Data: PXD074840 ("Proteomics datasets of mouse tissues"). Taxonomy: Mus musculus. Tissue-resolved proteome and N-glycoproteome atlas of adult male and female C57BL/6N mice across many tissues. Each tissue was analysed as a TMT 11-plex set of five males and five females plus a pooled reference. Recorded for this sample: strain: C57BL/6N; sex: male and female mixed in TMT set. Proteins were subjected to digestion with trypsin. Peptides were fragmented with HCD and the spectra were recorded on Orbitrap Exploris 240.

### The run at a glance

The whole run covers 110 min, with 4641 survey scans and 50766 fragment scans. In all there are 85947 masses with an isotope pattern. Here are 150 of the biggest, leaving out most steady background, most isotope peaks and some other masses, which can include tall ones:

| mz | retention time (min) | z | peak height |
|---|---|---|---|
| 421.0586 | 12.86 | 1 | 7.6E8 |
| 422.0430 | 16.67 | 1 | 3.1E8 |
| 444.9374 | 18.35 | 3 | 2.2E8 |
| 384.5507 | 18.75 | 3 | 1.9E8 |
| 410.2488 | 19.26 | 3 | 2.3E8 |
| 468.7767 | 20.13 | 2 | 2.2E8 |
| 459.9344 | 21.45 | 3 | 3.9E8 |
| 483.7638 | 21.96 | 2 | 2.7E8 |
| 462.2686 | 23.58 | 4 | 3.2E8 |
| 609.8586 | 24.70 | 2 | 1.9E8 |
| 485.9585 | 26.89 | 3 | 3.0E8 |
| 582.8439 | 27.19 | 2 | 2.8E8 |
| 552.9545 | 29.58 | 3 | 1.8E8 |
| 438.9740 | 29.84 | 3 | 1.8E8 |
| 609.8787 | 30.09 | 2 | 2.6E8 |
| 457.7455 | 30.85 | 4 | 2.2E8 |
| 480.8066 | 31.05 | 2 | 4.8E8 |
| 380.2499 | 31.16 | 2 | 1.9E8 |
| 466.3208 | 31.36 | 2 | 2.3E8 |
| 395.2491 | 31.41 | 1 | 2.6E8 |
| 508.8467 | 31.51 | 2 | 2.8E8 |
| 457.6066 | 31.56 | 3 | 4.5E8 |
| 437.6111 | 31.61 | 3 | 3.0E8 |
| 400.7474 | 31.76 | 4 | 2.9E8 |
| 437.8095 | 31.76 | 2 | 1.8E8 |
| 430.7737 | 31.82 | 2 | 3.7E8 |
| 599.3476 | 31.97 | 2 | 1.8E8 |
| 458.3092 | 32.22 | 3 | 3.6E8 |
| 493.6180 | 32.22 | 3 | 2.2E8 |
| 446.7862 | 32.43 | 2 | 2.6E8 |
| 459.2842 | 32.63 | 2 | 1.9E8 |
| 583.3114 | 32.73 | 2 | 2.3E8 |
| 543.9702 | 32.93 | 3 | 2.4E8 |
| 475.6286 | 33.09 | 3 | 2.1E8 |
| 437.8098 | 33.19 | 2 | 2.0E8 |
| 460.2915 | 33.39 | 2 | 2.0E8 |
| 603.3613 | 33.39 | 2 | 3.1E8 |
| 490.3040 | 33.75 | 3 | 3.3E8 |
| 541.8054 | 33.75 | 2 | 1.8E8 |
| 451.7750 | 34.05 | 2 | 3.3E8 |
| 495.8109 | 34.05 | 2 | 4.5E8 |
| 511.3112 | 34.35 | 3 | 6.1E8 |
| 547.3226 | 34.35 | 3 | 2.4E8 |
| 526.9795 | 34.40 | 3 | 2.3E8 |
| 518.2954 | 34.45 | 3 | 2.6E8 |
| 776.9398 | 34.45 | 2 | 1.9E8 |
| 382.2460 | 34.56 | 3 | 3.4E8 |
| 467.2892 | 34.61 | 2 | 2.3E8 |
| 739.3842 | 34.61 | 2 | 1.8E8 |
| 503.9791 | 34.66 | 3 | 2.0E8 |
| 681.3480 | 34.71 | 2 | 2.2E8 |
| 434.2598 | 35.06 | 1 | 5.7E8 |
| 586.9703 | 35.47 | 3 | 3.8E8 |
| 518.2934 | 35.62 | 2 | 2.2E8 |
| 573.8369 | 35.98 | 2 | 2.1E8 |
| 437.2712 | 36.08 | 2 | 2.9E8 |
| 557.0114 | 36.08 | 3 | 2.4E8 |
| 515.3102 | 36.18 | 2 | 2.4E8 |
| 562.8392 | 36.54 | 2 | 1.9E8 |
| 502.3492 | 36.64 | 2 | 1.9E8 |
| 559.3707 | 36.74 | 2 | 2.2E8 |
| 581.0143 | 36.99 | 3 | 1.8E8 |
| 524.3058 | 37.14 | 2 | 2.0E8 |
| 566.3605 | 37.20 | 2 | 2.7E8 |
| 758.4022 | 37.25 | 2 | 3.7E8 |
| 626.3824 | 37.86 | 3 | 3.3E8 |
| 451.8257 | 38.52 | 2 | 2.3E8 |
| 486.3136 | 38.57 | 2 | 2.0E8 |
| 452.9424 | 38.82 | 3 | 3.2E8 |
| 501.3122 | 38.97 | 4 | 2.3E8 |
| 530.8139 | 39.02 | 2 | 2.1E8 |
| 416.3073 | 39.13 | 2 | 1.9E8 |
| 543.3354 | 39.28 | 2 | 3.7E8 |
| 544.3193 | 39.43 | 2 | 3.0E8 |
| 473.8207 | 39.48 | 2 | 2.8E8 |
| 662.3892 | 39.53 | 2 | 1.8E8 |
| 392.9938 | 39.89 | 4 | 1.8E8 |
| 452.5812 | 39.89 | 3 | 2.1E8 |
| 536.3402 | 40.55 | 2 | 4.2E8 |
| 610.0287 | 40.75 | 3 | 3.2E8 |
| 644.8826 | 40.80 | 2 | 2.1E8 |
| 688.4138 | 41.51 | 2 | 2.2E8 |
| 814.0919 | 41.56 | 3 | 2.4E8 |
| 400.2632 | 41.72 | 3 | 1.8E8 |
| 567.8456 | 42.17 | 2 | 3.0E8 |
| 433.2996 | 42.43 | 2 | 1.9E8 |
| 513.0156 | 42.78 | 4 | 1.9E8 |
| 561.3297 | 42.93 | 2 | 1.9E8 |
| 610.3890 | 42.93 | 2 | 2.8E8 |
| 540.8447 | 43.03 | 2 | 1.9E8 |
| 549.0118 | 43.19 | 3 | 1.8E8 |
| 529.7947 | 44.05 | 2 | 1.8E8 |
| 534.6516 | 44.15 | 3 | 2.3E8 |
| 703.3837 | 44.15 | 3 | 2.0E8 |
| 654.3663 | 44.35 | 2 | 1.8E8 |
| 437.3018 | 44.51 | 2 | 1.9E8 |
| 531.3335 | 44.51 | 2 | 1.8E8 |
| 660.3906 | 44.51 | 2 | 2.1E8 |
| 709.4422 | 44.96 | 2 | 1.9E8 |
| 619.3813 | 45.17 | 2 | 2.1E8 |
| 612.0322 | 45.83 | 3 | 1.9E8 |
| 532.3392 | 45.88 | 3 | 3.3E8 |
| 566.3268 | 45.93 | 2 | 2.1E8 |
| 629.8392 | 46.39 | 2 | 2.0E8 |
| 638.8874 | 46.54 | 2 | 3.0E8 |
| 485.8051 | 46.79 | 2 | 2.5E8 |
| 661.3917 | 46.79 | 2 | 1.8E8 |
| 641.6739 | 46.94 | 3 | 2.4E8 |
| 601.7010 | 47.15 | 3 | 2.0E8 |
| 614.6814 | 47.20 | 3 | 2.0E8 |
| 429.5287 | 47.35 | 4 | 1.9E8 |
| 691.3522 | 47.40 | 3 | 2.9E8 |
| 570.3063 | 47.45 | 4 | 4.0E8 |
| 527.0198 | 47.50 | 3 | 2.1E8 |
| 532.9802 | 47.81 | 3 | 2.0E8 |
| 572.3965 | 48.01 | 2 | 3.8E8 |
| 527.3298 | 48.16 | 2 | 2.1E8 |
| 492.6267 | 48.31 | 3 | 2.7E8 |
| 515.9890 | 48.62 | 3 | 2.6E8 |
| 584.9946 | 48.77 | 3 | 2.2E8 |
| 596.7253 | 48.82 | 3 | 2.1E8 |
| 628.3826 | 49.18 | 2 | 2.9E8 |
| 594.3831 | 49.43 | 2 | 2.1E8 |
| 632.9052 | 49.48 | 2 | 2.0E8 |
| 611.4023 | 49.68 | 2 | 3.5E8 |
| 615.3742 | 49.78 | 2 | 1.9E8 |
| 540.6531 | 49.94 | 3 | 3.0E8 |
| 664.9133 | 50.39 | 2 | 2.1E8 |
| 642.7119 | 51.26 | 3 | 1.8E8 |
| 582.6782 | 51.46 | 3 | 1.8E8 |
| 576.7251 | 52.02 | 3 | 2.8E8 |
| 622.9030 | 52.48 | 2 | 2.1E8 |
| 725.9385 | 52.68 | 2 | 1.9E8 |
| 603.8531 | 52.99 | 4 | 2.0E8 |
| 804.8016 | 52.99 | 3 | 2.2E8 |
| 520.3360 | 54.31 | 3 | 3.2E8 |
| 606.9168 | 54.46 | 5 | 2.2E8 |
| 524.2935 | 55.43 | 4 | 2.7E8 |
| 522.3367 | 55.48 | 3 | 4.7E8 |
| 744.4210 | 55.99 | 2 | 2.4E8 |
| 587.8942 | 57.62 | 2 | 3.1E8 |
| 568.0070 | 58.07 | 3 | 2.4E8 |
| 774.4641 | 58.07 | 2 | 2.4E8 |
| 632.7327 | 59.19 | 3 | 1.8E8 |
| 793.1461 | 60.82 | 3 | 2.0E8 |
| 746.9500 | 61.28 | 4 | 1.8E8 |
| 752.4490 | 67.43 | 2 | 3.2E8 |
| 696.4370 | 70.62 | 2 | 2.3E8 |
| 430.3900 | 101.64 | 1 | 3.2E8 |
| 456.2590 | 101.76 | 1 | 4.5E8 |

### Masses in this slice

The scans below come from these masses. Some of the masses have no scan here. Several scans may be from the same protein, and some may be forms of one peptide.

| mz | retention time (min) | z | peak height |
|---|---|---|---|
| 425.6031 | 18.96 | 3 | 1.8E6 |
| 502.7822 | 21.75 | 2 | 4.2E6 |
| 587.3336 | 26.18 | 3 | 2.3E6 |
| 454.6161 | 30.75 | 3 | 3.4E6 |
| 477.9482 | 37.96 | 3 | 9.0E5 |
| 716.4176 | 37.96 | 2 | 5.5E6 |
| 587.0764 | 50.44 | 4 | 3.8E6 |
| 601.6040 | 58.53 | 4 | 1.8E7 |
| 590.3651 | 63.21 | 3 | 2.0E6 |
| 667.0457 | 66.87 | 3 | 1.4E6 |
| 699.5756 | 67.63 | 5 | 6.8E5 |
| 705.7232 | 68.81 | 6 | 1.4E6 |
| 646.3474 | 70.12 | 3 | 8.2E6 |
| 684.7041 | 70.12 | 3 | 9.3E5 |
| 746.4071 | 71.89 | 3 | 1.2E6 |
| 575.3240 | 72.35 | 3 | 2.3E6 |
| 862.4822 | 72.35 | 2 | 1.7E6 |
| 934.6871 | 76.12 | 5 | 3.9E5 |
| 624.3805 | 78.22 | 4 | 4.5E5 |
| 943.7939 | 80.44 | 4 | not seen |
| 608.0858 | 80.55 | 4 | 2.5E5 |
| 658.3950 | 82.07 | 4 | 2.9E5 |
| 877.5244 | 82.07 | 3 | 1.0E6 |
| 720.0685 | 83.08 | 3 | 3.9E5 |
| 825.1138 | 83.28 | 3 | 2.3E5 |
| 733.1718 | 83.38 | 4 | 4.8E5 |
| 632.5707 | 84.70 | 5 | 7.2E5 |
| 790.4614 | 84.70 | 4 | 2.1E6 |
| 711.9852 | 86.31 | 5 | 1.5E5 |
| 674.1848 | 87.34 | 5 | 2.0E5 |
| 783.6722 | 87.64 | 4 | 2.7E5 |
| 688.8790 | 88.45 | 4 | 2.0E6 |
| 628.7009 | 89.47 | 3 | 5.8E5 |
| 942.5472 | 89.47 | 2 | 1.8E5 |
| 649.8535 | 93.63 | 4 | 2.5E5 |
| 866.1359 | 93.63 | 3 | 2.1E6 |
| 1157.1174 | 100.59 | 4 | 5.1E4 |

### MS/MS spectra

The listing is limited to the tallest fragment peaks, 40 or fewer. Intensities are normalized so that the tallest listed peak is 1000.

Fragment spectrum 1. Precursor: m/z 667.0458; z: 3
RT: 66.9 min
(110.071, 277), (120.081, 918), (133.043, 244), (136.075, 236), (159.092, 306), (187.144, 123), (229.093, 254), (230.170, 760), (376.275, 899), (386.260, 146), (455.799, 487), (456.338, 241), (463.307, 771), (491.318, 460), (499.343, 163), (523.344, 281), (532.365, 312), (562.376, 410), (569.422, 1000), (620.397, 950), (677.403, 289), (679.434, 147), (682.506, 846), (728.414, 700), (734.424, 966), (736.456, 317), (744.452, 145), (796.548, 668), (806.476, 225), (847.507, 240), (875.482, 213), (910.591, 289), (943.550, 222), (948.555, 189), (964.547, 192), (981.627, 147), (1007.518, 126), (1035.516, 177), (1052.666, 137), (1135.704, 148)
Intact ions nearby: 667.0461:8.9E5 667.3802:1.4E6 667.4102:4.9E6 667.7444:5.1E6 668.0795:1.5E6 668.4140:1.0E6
Leading candidate: FK(tmt)EANNFLWPFK(tmt)
ID confidence: favoured, 70%
Close rivals: n/a
Peak annotations:
Imm-F: 120.08
Imm-W: 159.09
intact tag: 230.17
y1: 376.28
y2: 523.34
y3: 620.40
y4: 806.48

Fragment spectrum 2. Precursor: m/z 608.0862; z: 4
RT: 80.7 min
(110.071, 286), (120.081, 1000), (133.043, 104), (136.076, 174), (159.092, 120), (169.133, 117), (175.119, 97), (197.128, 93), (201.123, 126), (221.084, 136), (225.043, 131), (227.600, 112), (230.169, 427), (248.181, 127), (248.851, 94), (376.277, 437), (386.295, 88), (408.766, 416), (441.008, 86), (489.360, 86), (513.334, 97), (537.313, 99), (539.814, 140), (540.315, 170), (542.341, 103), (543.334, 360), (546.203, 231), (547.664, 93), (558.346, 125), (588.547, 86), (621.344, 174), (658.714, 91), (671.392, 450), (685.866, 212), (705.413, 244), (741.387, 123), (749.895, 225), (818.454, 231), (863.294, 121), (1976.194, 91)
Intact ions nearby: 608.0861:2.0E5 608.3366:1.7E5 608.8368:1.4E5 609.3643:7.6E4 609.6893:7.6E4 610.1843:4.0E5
Leading candidate: (tmt)-ALEQFLQEYFDGNLK(tmt)R
ID confidence: secure, 99%
Close rivals: n/a
Peak annotations:
Imm-F: 120.08
Imm-Y: 136.08
y1: 175.12
intact tag: 230.17
a2: 386.30
y5++: 408.77
y7++: 539.81
y7++ 13C: 540.32
b3: 543.33
y8++: 621.34
b4: 671.39
y9++: 685.87
y10-NH3++: 741.39
y10++: 749.90
b5: 818.45

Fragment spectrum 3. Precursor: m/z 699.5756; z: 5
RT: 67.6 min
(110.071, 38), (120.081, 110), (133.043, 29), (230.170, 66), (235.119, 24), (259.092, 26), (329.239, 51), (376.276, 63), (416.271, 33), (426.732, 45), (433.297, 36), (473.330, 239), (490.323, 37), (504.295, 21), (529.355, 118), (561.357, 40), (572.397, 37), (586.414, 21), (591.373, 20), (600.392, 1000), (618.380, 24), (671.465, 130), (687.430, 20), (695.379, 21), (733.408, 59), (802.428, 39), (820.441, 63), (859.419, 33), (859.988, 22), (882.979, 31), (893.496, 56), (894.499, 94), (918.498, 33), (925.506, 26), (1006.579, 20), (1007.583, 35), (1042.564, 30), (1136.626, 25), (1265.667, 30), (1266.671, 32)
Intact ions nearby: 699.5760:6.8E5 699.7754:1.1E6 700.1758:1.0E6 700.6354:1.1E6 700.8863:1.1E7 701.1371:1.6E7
Leading candidate: (tmt)-FIQDSIFGLC(cam)PHMTEDNK(tmt)DLIQGK(tmt)
ID confidence: probable, 90%
Close rivals: n/a
Peak annotations:
Imm-H: 110.07
Imm-F: 120.08
Imm-C(cam): 133.04
intact tag: 230.17
y1: 376.28
y2-NH3: 416.27
y2: 433.30
b2: 490.32
y3: 561.36
b3: 618.38
y8++: 687.43
y14+++: 695.38
b4: 733.41
b5-H2O: 802.43
b5: 820.44
y11++: 859.99
y12++: 925.51
y14++: 1042.56

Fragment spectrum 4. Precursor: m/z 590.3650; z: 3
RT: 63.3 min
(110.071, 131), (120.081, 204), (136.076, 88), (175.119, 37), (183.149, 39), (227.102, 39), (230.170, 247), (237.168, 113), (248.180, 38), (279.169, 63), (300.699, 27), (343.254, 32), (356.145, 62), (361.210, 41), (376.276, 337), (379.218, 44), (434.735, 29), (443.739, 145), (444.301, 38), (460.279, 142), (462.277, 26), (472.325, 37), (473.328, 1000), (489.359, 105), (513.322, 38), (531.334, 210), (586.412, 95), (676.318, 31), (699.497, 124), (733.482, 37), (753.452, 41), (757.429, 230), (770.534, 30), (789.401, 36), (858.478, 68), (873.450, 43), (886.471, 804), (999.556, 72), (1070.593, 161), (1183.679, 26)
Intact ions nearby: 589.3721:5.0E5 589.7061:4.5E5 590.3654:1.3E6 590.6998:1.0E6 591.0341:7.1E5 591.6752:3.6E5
Leading candidate: (tmt)-LTSPEEIALLPK(tmt)
ID confidence: secure, 99%
Close rivals: n/a
Peak annotations:
internal PE: 227.10
intact tag: 230.17
y2++: 237.17
b1: 343.25
internal PEE: 356.15
y1: 376.28
b2: 444.30
y2: 473.33
b3-H2O: 513.32
b3: 531.33
y3: 586.41
y4: 699.50
b5: 757.43
y5: 770.53
a6: 858.48
b6: 886.47
b7: 999.56
b8: 1070.59
b9: 1183.68

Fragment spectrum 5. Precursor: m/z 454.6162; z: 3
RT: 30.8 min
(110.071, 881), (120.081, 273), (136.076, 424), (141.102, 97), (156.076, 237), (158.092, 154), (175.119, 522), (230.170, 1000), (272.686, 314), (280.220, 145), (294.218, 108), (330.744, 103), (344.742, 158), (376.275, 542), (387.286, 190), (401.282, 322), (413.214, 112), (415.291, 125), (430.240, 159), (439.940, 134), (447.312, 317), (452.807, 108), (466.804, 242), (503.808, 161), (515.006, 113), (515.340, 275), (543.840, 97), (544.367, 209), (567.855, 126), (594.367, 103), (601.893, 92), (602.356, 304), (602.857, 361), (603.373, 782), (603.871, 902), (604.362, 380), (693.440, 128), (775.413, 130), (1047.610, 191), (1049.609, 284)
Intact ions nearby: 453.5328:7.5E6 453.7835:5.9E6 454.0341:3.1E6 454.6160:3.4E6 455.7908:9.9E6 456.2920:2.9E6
Leading candidate: (tmt)-K(tmt)TIMPGTR
ID confidence: secure, 99%
Close rivals: n/a
Peak annotations:
y1-NH3: 158.09
y1: 175.12
intact tag: 230.17
b1++: 294.22
b2++: 344.74
b3++: 401.28
y4-NH3: 413.21
y4: 430.24
b4++: 466.80
b6++: 543.84
b7++: 594.37
y7: 775.41

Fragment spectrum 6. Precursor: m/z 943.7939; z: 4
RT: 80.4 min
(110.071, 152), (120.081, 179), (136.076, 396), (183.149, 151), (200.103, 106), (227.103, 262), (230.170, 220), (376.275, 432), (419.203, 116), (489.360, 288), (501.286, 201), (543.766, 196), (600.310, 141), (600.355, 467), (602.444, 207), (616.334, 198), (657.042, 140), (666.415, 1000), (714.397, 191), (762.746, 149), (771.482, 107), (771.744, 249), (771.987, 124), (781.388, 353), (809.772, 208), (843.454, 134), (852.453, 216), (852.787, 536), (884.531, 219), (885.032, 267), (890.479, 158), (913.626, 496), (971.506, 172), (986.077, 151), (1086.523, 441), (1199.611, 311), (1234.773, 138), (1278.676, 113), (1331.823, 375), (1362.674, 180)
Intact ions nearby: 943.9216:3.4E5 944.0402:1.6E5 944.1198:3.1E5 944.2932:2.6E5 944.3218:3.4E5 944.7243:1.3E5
Leading candidate: (tmt)-TLEGGRK(tmt)PLHYAADC(cam)GQLEILEFLLLK(tmt)
ID confidence: uncertain, 60%
Close rivals: n/a
Peak annotations:
Imm-H: 110.07
Imm-F: 120.08
Imm-Y: 136.08
intact tag: 230.17
y1: 376.28
y2: 489.36
y3: 602.44
b17+++: 771.74
b19+++: 852.45
b19+++ 13C: 852.79

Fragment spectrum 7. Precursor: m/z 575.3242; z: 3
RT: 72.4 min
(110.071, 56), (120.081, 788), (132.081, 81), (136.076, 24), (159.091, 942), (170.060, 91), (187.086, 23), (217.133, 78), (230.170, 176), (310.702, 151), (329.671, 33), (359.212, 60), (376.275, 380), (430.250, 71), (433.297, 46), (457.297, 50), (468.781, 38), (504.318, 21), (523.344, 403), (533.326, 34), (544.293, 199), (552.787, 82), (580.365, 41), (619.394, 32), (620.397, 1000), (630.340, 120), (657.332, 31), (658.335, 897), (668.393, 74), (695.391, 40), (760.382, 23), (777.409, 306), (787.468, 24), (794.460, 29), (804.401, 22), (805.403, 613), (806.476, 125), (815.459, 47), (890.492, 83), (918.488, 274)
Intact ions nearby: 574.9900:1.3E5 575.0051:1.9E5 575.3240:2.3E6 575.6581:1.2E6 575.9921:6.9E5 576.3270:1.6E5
Leading candidate: (tmt)-EANNFLWPFK(tmt)
ID confidence: secure, 99%
Close rivals: n/a
Peak annotations:
Imm-F: 120.08
Imm-W: 159.09
intact tag: 230.17
y3++: 310.70
b1: 359.21
y1: 376.28
b2: 430.25
y2: 523.34
b3: 544.29
y3: 620.40
a4: 630.34
b4: 658.34
a5: 777.41
b5: 805.40
y4: 806.48
a6: 890.49
b6: 918.49

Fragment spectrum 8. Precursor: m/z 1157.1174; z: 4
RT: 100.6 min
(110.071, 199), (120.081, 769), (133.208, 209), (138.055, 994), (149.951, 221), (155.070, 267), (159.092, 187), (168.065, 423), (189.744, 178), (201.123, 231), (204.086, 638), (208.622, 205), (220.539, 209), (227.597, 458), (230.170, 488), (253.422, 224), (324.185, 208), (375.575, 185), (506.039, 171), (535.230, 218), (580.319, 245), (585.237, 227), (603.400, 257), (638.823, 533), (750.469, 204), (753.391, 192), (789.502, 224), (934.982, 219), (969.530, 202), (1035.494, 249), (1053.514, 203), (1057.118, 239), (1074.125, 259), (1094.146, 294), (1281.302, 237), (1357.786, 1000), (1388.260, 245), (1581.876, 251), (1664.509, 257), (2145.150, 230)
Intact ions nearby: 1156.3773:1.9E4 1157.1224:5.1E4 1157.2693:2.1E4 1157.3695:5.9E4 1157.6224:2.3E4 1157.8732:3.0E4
Leading candidate: unknown

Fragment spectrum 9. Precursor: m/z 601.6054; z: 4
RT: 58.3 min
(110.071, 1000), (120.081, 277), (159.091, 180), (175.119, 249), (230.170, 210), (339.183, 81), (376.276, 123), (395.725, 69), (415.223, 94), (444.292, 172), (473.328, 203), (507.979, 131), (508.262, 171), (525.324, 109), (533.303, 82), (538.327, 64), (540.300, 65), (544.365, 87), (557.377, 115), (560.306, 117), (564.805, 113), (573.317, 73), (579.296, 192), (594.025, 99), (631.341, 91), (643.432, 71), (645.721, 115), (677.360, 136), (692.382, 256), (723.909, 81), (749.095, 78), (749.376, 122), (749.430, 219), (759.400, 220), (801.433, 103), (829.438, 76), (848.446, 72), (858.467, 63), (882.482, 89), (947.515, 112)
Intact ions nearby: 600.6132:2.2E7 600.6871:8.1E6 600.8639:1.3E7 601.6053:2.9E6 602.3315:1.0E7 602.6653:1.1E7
Leading candidate: (tmt)-K(tmt)FISDK(tmt)DASVVGFFR
ID confidence: probable, 90%
Close rivals: n/a
Peak annotations:
Imm-F: 120.08
y1: 175.12
intact tag: 230.17
b7+++: 507.98
y4-H2O: 508.26
b5++: 525.32
b12+++: 645.72
y8: 882.48
Likely co-fragmented peptide: (tmt)-AMGAAQVVVTDLSASR (3+, m/z 602.33): y5 533.30, b4 560.31, b5 631.34, y7 749.38, b6 759.40, y8 848.45, b7 858.47, y9 947.52

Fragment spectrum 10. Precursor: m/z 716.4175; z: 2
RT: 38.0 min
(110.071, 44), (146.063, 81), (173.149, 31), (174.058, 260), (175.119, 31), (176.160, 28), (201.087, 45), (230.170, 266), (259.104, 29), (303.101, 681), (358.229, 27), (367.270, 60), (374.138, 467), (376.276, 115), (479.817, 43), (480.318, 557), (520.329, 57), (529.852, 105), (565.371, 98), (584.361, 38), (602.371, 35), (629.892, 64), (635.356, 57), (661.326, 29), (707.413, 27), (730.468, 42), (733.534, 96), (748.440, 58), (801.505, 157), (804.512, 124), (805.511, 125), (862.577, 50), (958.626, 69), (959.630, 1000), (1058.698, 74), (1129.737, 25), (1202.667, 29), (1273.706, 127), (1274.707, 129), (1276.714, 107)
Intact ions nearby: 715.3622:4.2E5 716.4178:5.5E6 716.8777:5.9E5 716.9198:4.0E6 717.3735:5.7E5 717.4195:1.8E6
Leading candidate: (ac)-MEAVPEK(tmt)K(tmt)
ID confidence: secure, 99%
Close rivals: n/a
Peak annotations:
a1: 146.06
b1: 174.06
internal EA: 201.09
intact tag: 230.17
b2: 303.10
b3: 374.14
y1: 376.28
y4++: 480.32
y5++: 529.85
y6++: 565.37
internal PEK(tmt): 584.36
y7++: 629.89
prec-H2O++: 707.41
y2: 733.53
y3: 862.58
y4: 959.63
y5: 1058.70
y6: 1129.74

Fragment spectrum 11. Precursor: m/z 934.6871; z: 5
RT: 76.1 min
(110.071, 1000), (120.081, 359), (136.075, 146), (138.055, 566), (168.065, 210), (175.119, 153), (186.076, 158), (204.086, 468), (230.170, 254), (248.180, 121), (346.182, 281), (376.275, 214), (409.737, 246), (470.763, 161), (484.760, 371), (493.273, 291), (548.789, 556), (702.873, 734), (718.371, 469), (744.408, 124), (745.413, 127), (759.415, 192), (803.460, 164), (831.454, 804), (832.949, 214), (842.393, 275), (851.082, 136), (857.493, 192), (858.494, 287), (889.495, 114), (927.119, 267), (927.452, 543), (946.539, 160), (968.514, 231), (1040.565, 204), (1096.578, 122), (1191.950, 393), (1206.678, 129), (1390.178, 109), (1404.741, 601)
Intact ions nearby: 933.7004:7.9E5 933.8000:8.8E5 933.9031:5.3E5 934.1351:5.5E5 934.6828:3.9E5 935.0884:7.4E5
Leading candidate: (tmt)-TSWNIHQPGEGDVREEALSTGGLDLIFLPGLGFDK(tmt)DGNR
ID confidence: probable, 90%
Close rivals: n/a
Peak annotations:
Imm-H: 110.07
Imm-F: 120.08
y1: 175.12
intact tag: 230.17
y3: 346.18
y5++: 409.74
b6++: 484.76
b7++: 548.79
y11++: 702.87
b4: 718.37
y12++: 759.42
a5: 803.46
b5: 831.45
y13++: 832.95
b22+++: 851.08
y14++: 889.50
b24+++: 927.12
b24+++ 13C: 927.45
b6: 968.51
b7: 1096.58
y32+++: 1191.95
b24++: 1390.18
y11: 1404.74

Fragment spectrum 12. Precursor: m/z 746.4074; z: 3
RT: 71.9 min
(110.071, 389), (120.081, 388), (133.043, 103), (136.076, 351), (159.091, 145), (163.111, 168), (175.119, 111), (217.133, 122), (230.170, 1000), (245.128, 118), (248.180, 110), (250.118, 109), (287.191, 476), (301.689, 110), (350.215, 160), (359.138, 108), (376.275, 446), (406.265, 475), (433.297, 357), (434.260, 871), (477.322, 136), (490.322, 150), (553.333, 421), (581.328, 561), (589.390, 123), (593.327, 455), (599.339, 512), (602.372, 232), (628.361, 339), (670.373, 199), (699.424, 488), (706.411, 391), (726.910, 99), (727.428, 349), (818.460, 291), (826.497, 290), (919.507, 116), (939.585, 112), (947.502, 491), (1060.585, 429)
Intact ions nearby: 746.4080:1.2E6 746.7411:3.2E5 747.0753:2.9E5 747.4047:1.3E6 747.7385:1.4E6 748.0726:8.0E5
Leading candidate: (tmt)-FIVNDELPTC(cam)ILC(cam)GK(tmt)
ID confidence: secure, 99%
Close rivals: n/a
Peak annotations:
Imm-F: 120.08
Imm-C(cam): 133.04
intact tag: 230.17
internal PTC(cam): 359.14
y1: 376.28
y2: 433.30
b2: 490.32
b3: 589.39
y3: 593.33
y4: 706.41
b5: 818.46
a6: 919.51
b6: 947.50
b7: 1060.59

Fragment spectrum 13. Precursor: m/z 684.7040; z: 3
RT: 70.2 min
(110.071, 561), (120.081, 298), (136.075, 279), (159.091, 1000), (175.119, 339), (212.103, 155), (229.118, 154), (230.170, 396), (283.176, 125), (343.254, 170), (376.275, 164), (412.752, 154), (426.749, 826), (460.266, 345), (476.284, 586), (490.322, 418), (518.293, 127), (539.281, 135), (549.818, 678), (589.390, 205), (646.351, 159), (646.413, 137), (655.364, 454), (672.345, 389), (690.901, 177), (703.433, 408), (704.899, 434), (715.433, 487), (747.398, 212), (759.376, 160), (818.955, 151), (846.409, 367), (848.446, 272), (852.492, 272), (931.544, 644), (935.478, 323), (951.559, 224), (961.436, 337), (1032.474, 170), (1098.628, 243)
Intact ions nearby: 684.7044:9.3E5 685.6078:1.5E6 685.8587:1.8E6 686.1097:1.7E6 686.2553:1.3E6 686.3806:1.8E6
Leading candidate: (tmt)-LFVGGLDWSTTQETLR
ID confidence: secure, 99%
Close rivals: n/a
Peak annotations:
Imm-F: 120.08
Imm-W: 159.09
y1: 175.12
intact tag: 230.17
b1: 343.25
b2: 490.32
y4: 518.29
b3: 589.39
y5: 646.35
b4: 646.41
b5: 703.43
y6: 747.40
y7: 848.45
b7: 931.54
y8: 935.48
Likely co-fragmented peptide: (tmt)-FLPGAHVFPGGVLDAADSSPDWVR (4+, m/z 685.61): y3 460.27, y5 672.35, b5 715.43, y6 759.38, y7 846.41, b6 852.49, b7 951.56, y8 961.44, y9 1032.47, b8 1098.63

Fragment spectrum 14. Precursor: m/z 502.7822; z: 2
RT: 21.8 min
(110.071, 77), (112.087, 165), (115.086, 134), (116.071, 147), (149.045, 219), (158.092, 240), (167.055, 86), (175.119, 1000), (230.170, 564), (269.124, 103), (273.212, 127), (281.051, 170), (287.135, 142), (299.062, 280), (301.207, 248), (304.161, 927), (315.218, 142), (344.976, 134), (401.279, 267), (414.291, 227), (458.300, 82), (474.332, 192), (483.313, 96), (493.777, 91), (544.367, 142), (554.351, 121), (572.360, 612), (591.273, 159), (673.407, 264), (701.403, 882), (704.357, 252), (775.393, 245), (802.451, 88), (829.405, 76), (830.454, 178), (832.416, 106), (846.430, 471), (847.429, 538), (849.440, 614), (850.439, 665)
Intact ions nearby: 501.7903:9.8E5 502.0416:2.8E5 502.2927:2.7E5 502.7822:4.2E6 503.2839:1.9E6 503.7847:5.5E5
Leading candidate: (tmt)-ALSAEER
ID confidence: secure, 98%
Close rivals: n/a
Peak annotations:
Imm-R-NH3: 112.09
y1-NH3: 158.09
y1: 175.12
intact tag: 230.17
a1: 273.21
y2-NH3: 287.14
b1: 301.21
y2: 304.16
b2: 414.29
b3-H2O: 483.31
prec-H2O++: 493.78
a4: 544.37
b4-H2O: 554.35
b4: 572.36
y5: 591.27
a5: 673.41
b5: 701.40
y6: 704.36

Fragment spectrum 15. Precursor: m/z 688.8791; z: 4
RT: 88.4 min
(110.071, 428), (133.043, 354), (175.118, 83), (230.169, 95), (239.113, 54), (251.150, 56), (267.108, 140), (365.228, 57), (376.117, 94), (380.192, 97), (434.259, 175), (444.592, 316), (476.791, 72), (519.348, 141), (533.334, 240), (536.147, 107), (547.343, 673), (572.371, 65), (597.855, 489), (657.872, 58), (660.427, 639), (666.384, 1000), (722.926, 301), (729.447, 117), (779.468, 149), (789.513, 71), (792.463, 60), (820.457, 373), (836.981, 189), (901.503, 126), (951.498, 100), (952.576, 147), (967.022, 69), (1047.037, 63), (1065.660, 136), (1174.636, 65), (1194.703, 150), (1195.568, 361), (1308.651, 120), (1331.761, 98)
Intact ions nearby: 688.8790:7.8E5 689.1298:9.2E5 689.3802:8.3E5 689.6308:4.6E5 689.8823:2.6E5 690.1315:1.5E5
Leading candidate: (tmt)-FGIIC(cam)MEDLIHEIYTVGK(tmt)R
ID confidence: secure, 99%
Close rivals: n/a
Peak annotations:
Imm-H: 110.07
Imm-C(cam): 133.04
y1: 175.12
intact tag: 230.17
internal HE-CO: 239.11
internal IH: 251.15
internal HE: 267.11
internal MED: 376.12
internal IHE: 380.19
b2: 434.26
y9+++: 444.59
y6++: 476.79
a3: 519.35
y7++: 533.33
internal C(cam)MED: 536.15
b3: 547.34
y3-NH3: 572.37
y8++: 597.86
y9-NH3++: 657.87
b4: 660.43
y9++: 666.38
y10++: 722.93
y11++: 779.47
y5: 789.51
a5: 792.46
b5: 820.46
y12++: 836.98
y13++: 901.50
b6: 951.50
y6: 952.58
y14++: 967.02
y15++: 1047.04
y7: 1065.66
y8: 1194.70
b8: 1195.57
b9: 1308.65
y9: 1331.76

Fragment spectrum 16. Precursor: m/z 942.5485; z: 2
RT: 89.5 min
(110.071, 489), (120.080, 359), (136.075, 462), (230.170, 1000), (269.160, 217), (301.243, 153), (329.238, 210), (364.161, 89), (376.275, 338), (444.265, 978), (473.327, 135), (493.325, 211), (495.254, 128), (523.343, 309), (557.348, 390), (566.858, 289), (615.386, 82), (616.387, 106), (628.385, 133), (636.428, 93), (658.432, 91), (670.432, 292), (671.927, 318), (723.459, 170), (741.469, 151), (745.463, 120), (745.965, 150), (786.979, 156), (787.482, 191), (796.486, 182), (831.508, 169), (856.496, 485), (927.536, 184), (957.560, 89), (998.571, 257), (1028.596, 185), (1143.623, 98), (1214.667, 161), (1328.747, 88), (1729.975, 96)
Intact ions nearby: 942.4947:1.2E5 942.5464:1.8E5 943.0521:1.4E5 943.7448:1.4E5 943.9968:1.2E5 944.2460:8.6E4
Leading candidate: (tmt)-VDIIADAAYSIFK(tmt)
ID confidence: secure, 99%
Close rivals: n/a
Peak annotations:
Imm-F: 120.08
Imm-Y: 136.08
intact tag: 230.17
a1: 301.24
b1: 329.24
y1: 376.28
b2: 444.27
y2: 523.34
b3: 557.35
y3: 636.43
b4: 670.43
y4: 723.46
b5: 741.47
b6: 856.50
b7: 927.54
y6: 957.56
b8: 998.57
y7: 1028.60
y8: 1143.62
y9: 1214.67

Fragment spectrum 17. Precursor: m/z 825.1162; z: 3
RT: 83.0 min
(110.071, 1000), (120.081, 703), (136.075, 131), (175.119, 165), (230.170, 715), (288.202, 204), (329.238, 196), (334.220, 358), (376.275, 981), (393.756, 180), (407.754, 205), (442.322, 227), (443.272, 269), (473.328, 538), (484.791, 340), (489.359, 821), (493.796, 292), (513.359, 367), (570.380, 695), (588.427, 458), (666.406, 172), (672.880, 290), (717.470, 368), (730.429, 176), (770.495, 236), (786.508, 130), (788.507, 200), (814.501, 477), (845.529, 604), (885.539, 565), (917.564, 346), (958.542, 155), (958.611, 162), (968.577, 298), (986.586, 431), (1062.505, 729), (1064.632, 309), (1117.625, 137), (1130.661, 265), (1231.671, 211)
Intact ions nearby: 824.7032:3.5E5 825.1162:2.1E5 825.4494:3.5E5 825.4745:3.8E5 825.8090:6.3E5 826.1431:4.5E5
Leading candidate: (tmt)-LLGLSGFFPLHPMMITNAER
ID confidence: probable, 90%
Close rivals: n/a
Peak annotations:
Imm-H: 110.07
Imm-F: 120.08
y1: 175.12
intact tag: 230.17
b3: 513.36
b6: 770.50
b7: 917.56
y9: 1062.51
b8: 1064.63
Likely co-fragmented peptide: (tmt)-VLAGPFATMNLGDLGAEVIK(tmt) (3+, m/z 825.47): y1 376.28, b2 442.32, y2 489.36, b4 570.38, y3 588.43, y4 717.47, y5 788.51, b6 814.50, y6 845.53, b7 885.54, y7 958.61, b8 986.59, b9 1117.63, y9 1130.66, b10 1231.67

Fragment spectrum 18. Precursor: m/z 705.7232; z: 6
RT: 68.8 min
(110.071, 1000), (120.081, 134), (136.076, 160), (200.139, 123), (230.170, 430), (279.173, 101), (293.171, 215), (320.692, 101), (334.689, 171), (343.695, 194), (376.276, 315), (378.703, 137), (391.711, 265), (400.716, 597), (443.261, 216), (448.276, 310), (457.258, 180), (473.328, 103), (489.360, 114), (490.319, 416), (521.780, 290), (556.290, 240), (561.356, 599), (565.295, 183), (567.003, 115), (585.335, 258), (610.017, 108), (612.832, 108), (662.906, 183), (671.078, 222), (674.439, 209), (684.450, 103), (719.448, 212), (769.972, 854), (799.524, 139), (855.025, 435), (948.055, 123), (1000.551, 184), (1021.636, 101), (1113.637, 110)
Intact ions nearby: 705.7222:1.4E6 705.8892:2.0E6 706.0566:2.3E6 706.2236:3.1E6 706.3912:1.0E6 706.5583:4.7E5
Leading candidate: (tmt)-FAHTNIESLVK(tmt)EYDDNGEGITIFRPLHLANK(tmt)
ID confidence: secure, 99%
Close rivals: n/a
Peak annotations:
Imm-H: 110.07
Imm-F: 120.08
Imm-Y: 136.08
intact tag: 230.17
b3++: 293.17
b4-H2O++: 334.69
b4++: 343.70
y1: 376.28
b5-H2O++: 391.71
b5++: 400.72
b2: 448.28
b6++: 457.26
y2: 490.32
b7++: 521.78
b8-H2O++: 556.29
y3: 561.36
b8++: 565.30
b11+++: 567.00
b3: 585.34
b12+++: 610.02
b9-H2O++: 612.83
y9++: 662.91
y4: 674.44
y10++: 719.45
y11++: 769.97
y13++: 855.03
y15++: 948.06
y7: 1021.64

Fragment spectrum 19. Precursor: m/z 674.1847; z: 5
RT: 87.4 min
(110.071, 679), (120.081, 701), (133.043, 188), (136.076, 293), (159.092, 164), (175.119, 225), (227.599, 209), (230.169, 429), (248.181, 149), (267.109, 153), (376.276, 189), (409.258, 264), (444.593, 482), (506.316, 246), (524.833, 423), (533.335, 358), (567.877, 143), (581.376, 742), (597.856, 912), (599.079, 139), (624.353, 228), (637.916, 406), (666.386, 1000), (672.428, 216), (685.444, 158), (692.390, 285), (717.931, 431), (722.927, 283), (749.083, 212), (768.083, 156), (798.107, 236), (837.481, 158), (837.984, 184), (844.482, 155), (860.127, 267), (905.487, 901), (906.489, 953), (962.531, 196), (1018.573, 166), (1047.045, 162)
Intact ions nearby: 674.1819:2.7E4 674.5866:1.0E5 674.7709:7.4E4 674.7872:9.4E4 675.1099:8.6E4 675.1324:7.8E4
Against scan 15, this peptide measures about 614.40 Da heavier. Recurring here: that scan's y1, y7++, y8++, y9++, y9+++, y10++ and y15++.
Leading candidate: (tmt)-SLGK(tmt)FGIIC(cam)MEDLIHEIYTVGK(tmt)R
ID confidence: secure, 99%
Close rivals: n/a
Peak annotations:
Imm-H: 110.07
Imm-F: 120.08
Imm-C(cam): 133.04
Imm-Y: 136.08
y1: 175.12
intact tag: 230.17
internal HE: 267.11
y9+++: 444.59
b6++: 524.83
y7++: 533.34
b7++: 581.38
y8++: 597.86
b8++: 637.92
y9++: 666.39
b9++: 717.93
y10++: 722.93
b16+++: 768.08
b18+++: 860.13
b12++: 905.49
b14++: 1018.57
y15++: 1047.05

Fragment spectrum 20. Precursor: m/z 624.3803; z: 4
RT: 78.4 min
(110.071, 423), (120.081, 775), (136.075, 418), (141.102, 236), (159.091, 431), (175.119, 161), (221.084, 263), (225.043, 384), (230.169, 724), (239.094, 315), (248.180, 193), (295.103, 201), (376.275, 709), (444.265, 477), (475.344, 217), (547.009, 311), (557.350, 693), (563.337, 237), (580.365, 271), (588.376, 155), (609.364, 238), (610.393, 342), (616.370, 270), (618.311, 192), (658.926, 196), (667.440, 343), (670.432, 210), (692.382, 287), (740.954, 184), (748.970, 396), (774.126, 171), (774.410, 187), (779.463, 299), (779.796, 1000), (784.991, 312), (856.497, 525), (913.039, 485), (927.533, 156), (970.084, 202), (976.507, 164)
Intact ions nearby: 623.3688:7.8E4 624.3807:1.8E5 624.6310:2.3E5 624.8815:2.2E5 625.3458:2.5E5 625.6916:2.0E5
Against scan 16, the neutral mass is about 610.41 Da heavier. Shared peaks include scan 16's b2, b3, b4, b6, b7 and y1.
Leading candidate: (tmt)-VDIIADAAYSIFK(tmt)RPK(tmt)
ID confidence: secure, 99%
Close rivals: n/a
Peak annotations:
Imm-F: 120.08
Imm-Y: 136.08
intact tag: 230.17
y1: 376.28
b2: 444.27
y10+++: 547.01
b3: 557.35
y7-NH3++: 658.93
y7++: 667.44
b4: 670.43
y8++: 748.97
b6: 856.50
y12++: 913.04
b7: 927.53

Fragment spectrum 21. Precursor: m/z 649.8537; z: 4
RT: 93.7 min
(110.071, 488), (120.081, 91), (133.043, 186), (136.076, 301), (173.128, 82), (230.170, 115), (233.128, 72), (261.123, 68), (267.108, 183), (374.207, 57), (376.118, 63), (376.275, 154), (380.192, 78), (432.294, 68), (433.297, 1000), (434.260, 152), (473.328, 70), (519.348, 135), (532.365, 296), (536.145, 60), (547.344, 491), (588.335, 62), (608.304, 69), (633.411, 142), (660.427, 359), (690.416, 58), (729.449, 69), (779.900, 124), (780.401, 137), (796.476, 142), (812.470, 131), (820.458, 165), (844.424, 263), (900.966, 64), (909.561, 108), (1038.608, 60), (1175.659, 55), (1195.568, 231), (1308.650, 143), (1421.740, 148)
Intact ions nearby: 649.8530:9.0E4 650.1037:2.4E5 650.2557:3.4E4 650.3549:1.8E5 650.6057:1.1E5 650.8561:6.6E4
Compared with scan 15, this peptide measures about 156.10 Da lighter. Recurring here: scan 15's b2, b3, b4, b5, b8 and b9. Shifted by that mass: that scan's y5 to 633.41 (y4 here), y6 to 796.48 (y5 here), y7 to 909.56 (y6 here), y8 to 1038.61 (y7 here), y9 to 1175.66 (y8 here).
Leading candidate: (tmt)-FGIIC(cam)MEDLIHEIYTVGK(tmt)
ID confidence: secure, 99%
Close rivals: n/a
Peak annotations:
Imm-H: 110.07
Imm-F: 120.08
Imm-C(cam): 133.04
Imm-Y: 136.08
intact tag: 230.17
internal HE: 267.11
internal MED: 376.12
y1: 376.28
internal IHE: 380.19
y2: 433.30
b2: 434.26
a3: 519.35
y3: 532.37
internal C(cam)MED: 536.15
b3: 547.34
y8++: 588.34
y4: 633.41
b4: 660.43
b11++: 779.90
b11++ 13C: 780.40
y5: 796.48
b5: 820.46
b12++: 844.42
b13++: 900.97
y6: 909.56
y7: 1038.61
y8: 1175.66
b8: 1195.57
b9: 1308.65
b10: 1421.74

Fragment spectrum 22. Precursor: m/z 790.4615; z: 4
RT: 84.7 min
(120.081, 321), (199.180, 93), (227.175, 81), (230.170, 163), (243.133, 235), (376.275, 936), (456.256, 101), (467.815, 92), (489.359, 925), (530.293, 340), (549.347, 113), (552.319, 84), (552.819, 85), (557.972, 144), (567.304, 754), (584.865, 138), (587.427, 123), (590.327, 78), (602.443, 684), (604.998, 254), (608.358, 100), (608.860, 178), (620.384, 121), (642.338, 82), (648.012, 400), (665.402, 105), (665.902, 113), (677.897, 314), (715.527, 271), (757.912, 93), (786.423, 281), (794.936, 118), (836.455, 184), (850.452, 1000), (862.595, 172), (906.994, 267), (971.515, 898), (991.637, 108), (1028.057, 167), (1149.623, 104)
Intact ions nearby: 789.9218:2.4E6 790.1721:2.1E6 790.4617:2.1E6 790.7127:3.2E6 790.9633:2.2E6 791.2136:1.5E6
Leading candidate: (tmt)-K(tmt)PLHYAADC(cam)GQLEILEFLLLK(tmt)
ID confidence: secure, 99%
Close rivals: n/a
Peak annotations:
Imm-F: 120.08
internal IL-CO: 199.18
internal IL: 227.18
intact tag: 230.17
internal LE: 243.13
y1: 376.28
b4++: 467.82
y2: 489.36
b5++: 549.35
b11+++: 567.30
b6++: 584.87
b1: 587.43
y3: 602.44
b12+++: 605.00
b7++: 620.38
b13+++: 648.01
b8++: 677.90
y4: 715.53
b9++: 757.91
b10++: 786.42
b11++: 850.45
y5: 862.60
b12++: 906.99
b13++: 971.52
y6: 991.64
b14++: 1028.06

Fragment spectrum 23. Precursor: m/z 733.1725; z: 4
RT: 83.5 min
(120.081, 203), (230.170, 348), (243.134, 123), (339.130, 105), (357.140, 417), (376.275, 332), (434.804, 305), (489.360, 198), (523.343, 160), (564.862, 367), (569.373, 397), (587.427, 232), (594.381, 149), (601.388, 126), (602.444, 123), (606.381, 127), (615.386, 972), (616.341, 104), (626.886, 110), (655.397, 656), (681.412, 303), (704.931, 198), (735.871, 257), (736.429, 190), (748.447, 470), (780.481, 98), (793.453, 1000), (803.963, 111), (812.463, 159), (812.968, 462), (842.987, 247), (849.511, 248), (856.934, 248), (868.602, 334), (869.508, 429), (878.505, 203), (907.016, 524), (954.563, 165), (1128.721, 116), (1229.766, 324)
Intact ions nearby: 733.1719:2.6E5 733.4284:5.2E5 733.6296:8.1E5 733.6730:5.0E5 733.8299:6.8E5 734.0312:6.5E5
Leading candidate: K(tmt)PLHYAADC(cam)GQLEILEFLLLK(tmt)
ID confidence: uncertain, 50%
Close rivals: (tmt)-KPLHYAADC(cam)GQLEILEFLLLK(tmt) (outside chance, 30%)
Positional isomers that this scan does not fully resolve.
Peak annotations for the first candidate:
Imm-F: 120.08
intact tag: 230.17
y1: 376.28
y2: 489.36
y3: 602.44
b11++: 735.87
b13++: 856.93

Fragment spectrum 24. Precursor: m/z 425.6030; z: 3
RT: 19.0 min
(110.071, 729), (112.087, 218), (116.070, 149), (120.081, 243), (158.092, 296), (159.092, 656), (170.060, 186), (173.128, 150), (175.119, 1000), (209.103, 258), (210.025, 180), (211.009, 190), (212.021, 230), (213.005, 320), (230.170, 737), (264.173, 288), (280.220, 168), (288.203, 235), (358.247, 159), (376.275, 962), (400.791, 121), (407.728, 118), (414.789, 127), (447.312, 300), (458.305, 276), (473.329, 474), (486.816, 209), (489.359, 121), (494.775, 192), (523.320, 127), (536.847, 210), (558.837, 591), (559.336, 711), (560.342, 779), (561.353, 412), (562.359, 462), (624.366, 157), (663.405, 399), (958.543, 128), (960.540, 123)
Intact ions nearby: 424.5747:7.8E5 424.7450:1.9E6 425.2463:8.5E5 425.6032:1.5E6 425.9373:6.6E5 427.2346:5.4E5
Leading candidate: (tmt)-K(tmt)QLSGQR
ID confidence: secure, 99%
Close rivals: n/a
Peak annotations:
Imm-R-NH3: 112.09
y1-NH3: 158.09
y1: 175.12
intact tag: 230.17
b2++: 358.25
b3++: 414.79
b4++: 458.31
b5++: 486.82

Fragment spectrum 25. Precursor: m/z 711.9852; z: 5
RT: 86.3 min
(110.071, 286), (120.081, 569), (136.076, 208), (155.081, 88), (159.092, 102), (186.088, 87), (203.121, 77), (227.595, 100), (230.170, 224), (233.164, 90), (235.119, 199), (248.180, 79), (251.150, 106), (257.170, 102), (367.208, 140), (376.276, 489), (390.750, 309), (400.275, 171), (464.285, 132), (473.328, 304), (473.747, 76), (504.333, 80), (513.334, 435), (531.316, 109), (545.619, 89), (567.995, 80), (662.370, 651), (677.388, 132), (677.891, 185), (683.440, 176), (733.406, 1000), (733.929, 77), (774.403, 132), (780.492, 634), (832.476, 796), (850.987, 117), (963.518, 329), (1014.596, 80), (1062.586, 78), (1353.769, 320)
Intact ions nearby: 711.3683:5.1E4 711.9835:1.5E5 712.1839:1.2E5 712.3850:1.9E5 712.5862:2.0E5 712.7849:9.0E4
Leading candidate: (tmt)-AVFDAVMVC(cam)TGQFLSPHLPLESFPGIHK(tmt)
ID confidence: secure, 99%
Close rivals: n/a
Peak annotations:
Imm-H: 110.07
Imm-F: 120.08
internal PG: 155.08
internal GQ: 186.09
intact tag: 230.17
internal PH: 235.12
internal HL: 251.15
y2++: 257.17
y1: 376.28
y5++: 390.75
b2: 400.28
y6++: 464.29
y2: 513.33
b4: 662.37
y10++: 677.39
y10++ 13C: 677.89
y4: 683.44
b5: 733.41
y11++: 733.93
y5: 780.49
b6: 832.48
y13++: 850.99
b7: 963.52
y7: 1014.60
b8: 1062.59
y10: 1353.77

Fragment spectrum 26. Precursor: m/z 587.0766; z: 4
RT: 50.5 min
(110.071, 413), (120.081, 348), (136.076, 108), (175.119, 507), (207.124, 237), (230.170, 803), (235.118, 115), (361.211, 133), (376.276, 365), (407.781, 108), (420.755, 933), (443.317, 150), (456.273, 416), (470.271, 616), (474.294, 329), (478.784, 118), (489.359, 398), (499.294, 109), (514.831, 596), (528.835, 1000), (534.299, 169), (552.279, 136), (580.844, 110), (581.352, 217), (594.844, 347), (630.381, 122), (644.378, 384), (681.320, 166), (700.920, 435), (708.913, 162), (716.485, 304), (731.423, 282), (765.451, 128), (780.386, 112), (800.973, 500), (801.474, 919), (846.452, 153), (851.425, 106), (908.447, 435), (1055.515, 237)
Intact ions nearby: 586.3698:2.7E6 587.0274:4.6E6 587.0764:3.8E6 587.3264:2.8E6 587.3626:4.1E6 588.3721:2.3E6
Leading candidate: (tmt)-MLPQK(tmt)PHFGAVEETFR
ID confidence: secure, 99%
Close rivals: n/a
Peak annotations:
Imm-H: 110.07
Imm-F: 120.08
y1: 175.12
intact tag: 230.17
b1: 361.21
b2: 474.29
b5++: 528.84
y4: 552.28
y5: 681.32
y6: 780.39
y7: 851.43
y8: 908.45
y9: 1055.52

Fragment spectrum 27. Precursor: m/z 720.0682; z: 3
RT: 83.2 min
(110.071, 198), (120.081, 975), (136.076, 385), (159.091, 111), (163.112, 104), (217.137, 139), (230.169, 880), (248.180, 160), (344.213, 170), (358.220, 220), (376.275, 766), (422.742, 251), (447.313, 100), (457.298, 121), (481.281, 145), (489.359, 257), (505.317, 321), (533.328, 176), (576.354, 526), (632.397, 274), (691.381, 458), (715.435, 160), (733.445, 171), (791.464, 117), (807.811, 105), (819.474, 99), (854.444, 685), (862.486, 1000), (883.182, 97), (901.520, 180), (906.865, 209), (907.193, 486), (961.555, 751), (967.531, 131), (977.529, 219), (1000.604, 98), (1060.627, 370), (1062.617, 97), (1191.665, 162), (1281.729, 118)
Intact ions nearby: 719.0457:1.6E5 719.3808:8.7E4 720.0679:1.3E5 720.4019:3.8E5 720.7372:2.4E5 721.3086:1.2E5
Leading candidate: (tmt)-FGVVTEVVMIYDAEK(tmt)
ID confidence: secure, 99%
Close rivals: n/a
Peak annotations:
Imm-F: 120.08
Imm-Y: 136.08
intact tag: 230.17
y1: 376.28
y2: 505.32
b3: 533.33
y3: 576.35
b4: 632.40
y4: 691.38
b5-H2O: 715.44
b5: 733.45
y5: 854.44
b6: 862.49
b7: 961.56
y6: 967.53
b8: 1060.63
b9: 1191.67

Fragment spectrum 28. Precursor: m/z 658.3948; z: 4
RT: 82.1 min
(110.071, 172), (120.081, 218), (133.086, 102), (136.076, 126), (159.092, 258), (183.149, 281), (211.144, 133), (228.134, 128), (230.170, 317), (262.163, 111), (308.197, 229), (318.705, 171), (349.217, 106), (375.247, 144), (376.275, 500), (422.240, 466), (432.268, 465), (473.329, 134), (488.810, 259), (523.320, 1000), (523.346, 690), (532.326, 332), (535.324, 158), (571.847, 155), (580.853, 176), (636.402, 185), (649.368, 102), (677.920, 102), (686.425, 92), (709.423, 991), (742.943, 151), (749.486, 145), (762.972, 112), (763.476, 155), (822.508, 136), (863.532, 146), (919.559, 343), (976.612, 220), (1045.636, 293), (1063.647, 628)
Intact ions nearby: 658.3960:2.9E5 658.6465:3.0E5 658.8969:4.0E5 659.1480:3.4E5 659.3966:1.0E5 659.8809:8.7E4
Leading candidate: (tmt)-VGHILNLSPPLNLNPLWFK(tmt)
ID confidence: secure, 99%
Close rivals: n/a
Peak annotations:
Imm-H: 110.07
Imm-F: 120.08
Imm-W: 159.09
internal PL-CO: 183.15
internal PL: 211.14
internal LN: 228.13
intact tag: 230.17
b3++: 262.16
internal PPL: 308.20
b4++: 318.71
b5++: 375.25
y1: 376.28
internal PPLN: 422.24
b6++: 432.27
b7++: 488.81
b3: 523.32
y2: 523.35
b8++: 532.33
internal PPLNL: 535.32
b9-H2O++: 571.85
b9++: 580.85
b4: 636.40
internal PPLNLN: 649.37
y3: 709.42
b12++: 742.94
b5: 749.49
y4: 822.51
b6: 863.53
y5: 919.56
b7: 976.61
b8-H2O: 1045.64
b8: 1063.65

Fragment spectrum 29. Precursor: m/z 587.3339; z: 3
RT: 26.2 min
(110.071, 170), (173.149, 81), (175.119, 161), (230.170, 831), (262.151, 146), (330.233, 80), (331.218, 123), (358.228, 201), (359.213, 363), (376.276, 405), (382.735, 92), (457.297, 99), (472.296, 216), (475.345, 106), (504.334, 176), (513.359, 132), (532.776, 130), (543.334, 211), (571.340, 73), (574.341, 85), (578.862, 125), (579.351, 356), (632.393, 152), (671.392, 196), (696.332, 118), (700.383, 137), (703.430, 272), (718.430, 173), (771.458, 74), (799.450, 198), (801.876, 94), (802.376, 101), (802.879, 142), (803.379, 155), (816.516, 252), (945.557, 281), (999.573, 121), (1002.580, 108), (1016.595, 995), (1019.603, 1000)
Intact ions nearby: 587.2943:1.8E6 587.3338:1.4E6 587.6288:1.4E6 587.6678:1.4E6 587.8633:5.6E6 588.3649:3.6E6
Leading candidate: (tmt)-VIAHNQYQNSK(tmt)
ID confidence: probable, 90%
Close rivals: n/a
Peak annotations:
Imm-H: 110.07
intact tag: 230.17
y1: 376.28
b5++: 382.74
b3: 513.36

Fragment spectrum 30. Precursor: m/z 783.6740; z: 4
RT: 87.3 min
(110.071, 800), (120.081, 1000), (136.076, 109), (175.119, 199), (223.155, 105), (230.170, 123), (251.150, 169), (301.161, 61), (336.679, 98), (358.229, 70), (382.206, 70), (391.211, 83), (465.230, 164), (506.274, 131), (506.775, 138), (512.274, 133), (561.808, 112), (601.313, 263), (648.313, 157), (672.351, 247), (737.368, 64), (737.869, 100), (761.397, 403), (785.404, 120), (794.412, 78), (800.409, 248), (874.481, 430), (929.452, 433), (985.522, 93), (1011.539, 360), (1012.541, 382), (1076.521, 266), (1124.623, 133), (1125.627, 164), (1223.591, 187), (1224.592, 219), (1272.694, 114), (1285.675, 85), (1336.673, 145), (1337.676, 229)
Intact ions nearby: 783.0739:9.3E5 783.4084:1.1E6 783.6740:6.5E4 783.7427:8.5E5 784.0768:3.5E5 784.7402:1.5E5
Leading candidate: (tmt)-AHQNTLEVYPPFLFFLTVGGVYHPR
ID confidence: probable, 90%
Close rivals: n/a
Peak annotations:
Imm-H: 110.07
Imm-F: 120.08
Imm-Y: 136.08
y1: 175.12
intact tag: 230.17
b5-H2O++: 382.21
b5++: 391.21
b7++: 512.27
b8++: 561.81
y7: 785.40
y9: 985.52
b9: 1285.68

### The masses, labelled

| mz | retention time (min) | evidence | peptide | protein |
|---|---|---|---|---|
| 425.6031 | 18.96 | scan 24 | (tmt)-K(tmt)QLSGQR | Fhl2 |
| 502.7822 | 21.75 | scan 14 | (tmt)-ALSAEER | Mthfsl |
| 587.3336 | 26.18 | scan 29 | (tmt)-VIAHNQYQNSK(tmt) | Mthfsl |
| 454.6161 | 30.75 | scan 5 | (tmt)-K(tmt)TIMPGTR | Fhl2 |
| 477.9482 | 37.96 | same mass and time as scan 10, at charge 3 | (ac)-MEAVPEK(tmt)K(tmt) | Rpl7 |
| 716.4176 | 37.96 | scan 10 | (ac)-MEAVPEK(tmt)K(tmt) | Rpl7 |
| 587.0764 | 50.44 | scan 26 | (tmt)-MLPQK(tmt)PHFGAVEETFR | Hsdl2 |
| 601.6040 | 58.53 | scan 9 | (tmt)-K(tmt)FISDK(tmt)DASVVGFFR | Pdia3 |
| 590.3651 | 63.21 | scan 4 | (tmt)-LTSPEEIALLPK(tmt) | Mthfsl |
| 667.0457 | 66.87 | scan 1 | FK(tmt)EANNFLWPFK(tmt) (uncertain) | Rpl7, if the peptide is right |
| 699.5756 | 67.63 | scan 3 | (tmt)-FIQDSIFGLC(cam)PHMTEDNK(tmt)DLIQGK(tmt) | Pdia3 |
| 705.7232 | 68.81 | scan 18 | (tmt)-FAHTNIESLVK(tmt)EYDDNGEGITIFRPLHLANK(tmt) | Pdia3 |
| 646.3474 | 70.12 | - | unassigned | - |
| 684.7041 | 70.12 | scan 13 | (tmt)-LFVGGLDWSTTQETLR | Dazap1 |
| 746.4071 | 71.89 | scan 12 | (tmt)-FIVNDELPTC(cam)ILC(cam)GK(tmt) | Fmo4 |
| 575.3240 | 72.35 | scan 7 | (tmt)-EANNFLWPFK(tmt) | Rpl7 |
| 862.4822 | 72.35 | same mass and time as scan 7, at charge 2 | (tmt)-EANNFLWPFK(tmt) | Rpl7 |
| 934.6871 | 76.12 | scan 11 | (tmt)-TSWNIHQPGEGDVREEALSTGGLDLIFLPGLGFDK(tmt)DGNR | Mthfsl |
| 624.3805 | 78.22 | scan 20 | (tmt)-VDIIADAAYSIFK(tmt)RPK(tmt) | Hsdl2 |
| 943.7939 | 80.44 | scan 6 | (tmt)-TLEGGRK(tmt)PLHYAADC(cam)GQLEILEFLLLK(tmt) (uncertain) | Mtpn, if the peptide is right |
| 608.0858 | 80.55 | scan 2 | (tmt)-ALEQFLQEYFDGNLK(tmt)R | Pdia3 |
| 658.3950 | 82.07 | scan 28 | (tmt)-VGHILNLSPPLNLNPLWFK(tmt) | Hsdl2 |
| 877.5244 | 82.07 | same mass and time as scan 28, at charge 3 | (tmt)-VGHILNLSPPLNLNPLWFK(tmt) | Hsdl2 |
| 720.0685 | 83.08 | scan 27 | (tmt)-FGVVTEVVMIYDAEK(tmt) | Dazap1 |
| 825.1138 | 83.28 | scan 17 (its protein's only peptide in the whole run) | (tmt)-LLGLSGFFPLHPMMITNAER | Mrps16 (rests on one peptide) |
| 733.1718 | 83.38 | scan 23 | K(tmt)PLHYAADC(cam)GQLEILEFLLLK(tmt) (only a guess) | Mtpn, if the peptide is right |
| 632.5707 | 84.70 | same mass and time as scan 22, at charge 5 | (tmt)-K(tmt)PLHYAADC(cam)GQLEILEFLLLK(tmt) | Mtpn |
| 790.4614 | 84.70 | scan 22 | (tmt)-K(tmt)PLHYAADC(cam)GQLEILEFLLLK(tmt) | Mtpn |
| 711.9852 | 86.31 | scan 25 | (tmt)-AVFDAVMVC(cam)TGQFLSPHLPLESFPGIHK(tmt) | Fmo4 |
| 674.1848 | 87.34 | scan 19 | (tmt)-SLGK(tmt)FGIIC(cam)MEDLIHEIYTVGK(tmt)R | Rpl7 |
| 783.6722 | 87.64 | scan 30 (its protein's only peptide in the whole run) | (tmt)-AHQNTLEVYPPFLFFLTVGGVYHPR | Mgst3 (rests on one peptide) |
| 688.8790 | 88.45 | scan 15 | (tmt)-FGIIC(cam)MEDLIHEIYTVGK(tmt)R | Rpl7 |
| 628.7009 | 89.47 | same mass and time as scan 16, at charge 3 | (tmt)-VDIIADAAYSIFK(tmt) | Hsdl2 |
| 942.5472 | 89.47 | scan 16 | (tmt)-VDIIADAAYSIFK(tmt) | Hsdl2 |
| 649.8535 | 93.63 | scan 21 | (tmt)-FGIIC(cam)MEDLIHEIYTVGK(tmt) | Rpl7 |
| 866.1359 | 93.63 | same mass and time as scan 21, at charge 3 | (tmt)-FGIIC(cam)MEDLIHEIYTVGK(tmt) | Rpl7 |
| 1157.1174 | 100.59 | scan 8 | unassigned | - |

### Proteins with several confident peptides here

- Scans 2, 3, 9 and 18: 4 peptides of Protein disulfide-isomerase A3 (Pdia3, P27773). These scans cover residues 147-161, 184-214, 235-258 and 348-363 of its 505 residues.
- Scans 4, 11, 14 and 29: 4 peptides of 5-formyltetrahydrofolate cyclo-ligase (Mthfsl, L7N466). These scans cover residues 23-29, 40-50 and 95-145 of its 203 residues.
- Scans 5 and 24: 2 peptides of Four and a half LIM domains protein 2 (Fhl2, O70433). These scans cover residues 106-113 and 193-199 of its 279 residues.
- Scans 7, 10, 15, 19 and 21: 5 peptides of Large ribosomal subunit protein uL30 (Rpl7, P14148). These scans cover residues 1-8, 200-222 and 225-234 of its 270 residues. Scan 1 may belong here too.
- Scans 12 and 25: 2 peptides of Dimethylaniline monooxygenase [N-oxide-forming] 4 (Fmo4, Q8VHG0). These scans cover residues 138-165 and 280-294 of its 560 residues.
- Scans 13 and 27: 2 peptides of DAZ-associated protein 1 (Dazap1, Q9JII5). These scans cover residues 12-27 and 136-150 of its 406 residues.
- Scans 16, 20, 26 and 28: 4 peptides of Hydroxysteroid dehydrogenase-like protein 2 (Hsdl2, Q2TPA8). These scans cover residues 145-163, 221-236 and 372-387 of its 490 residues.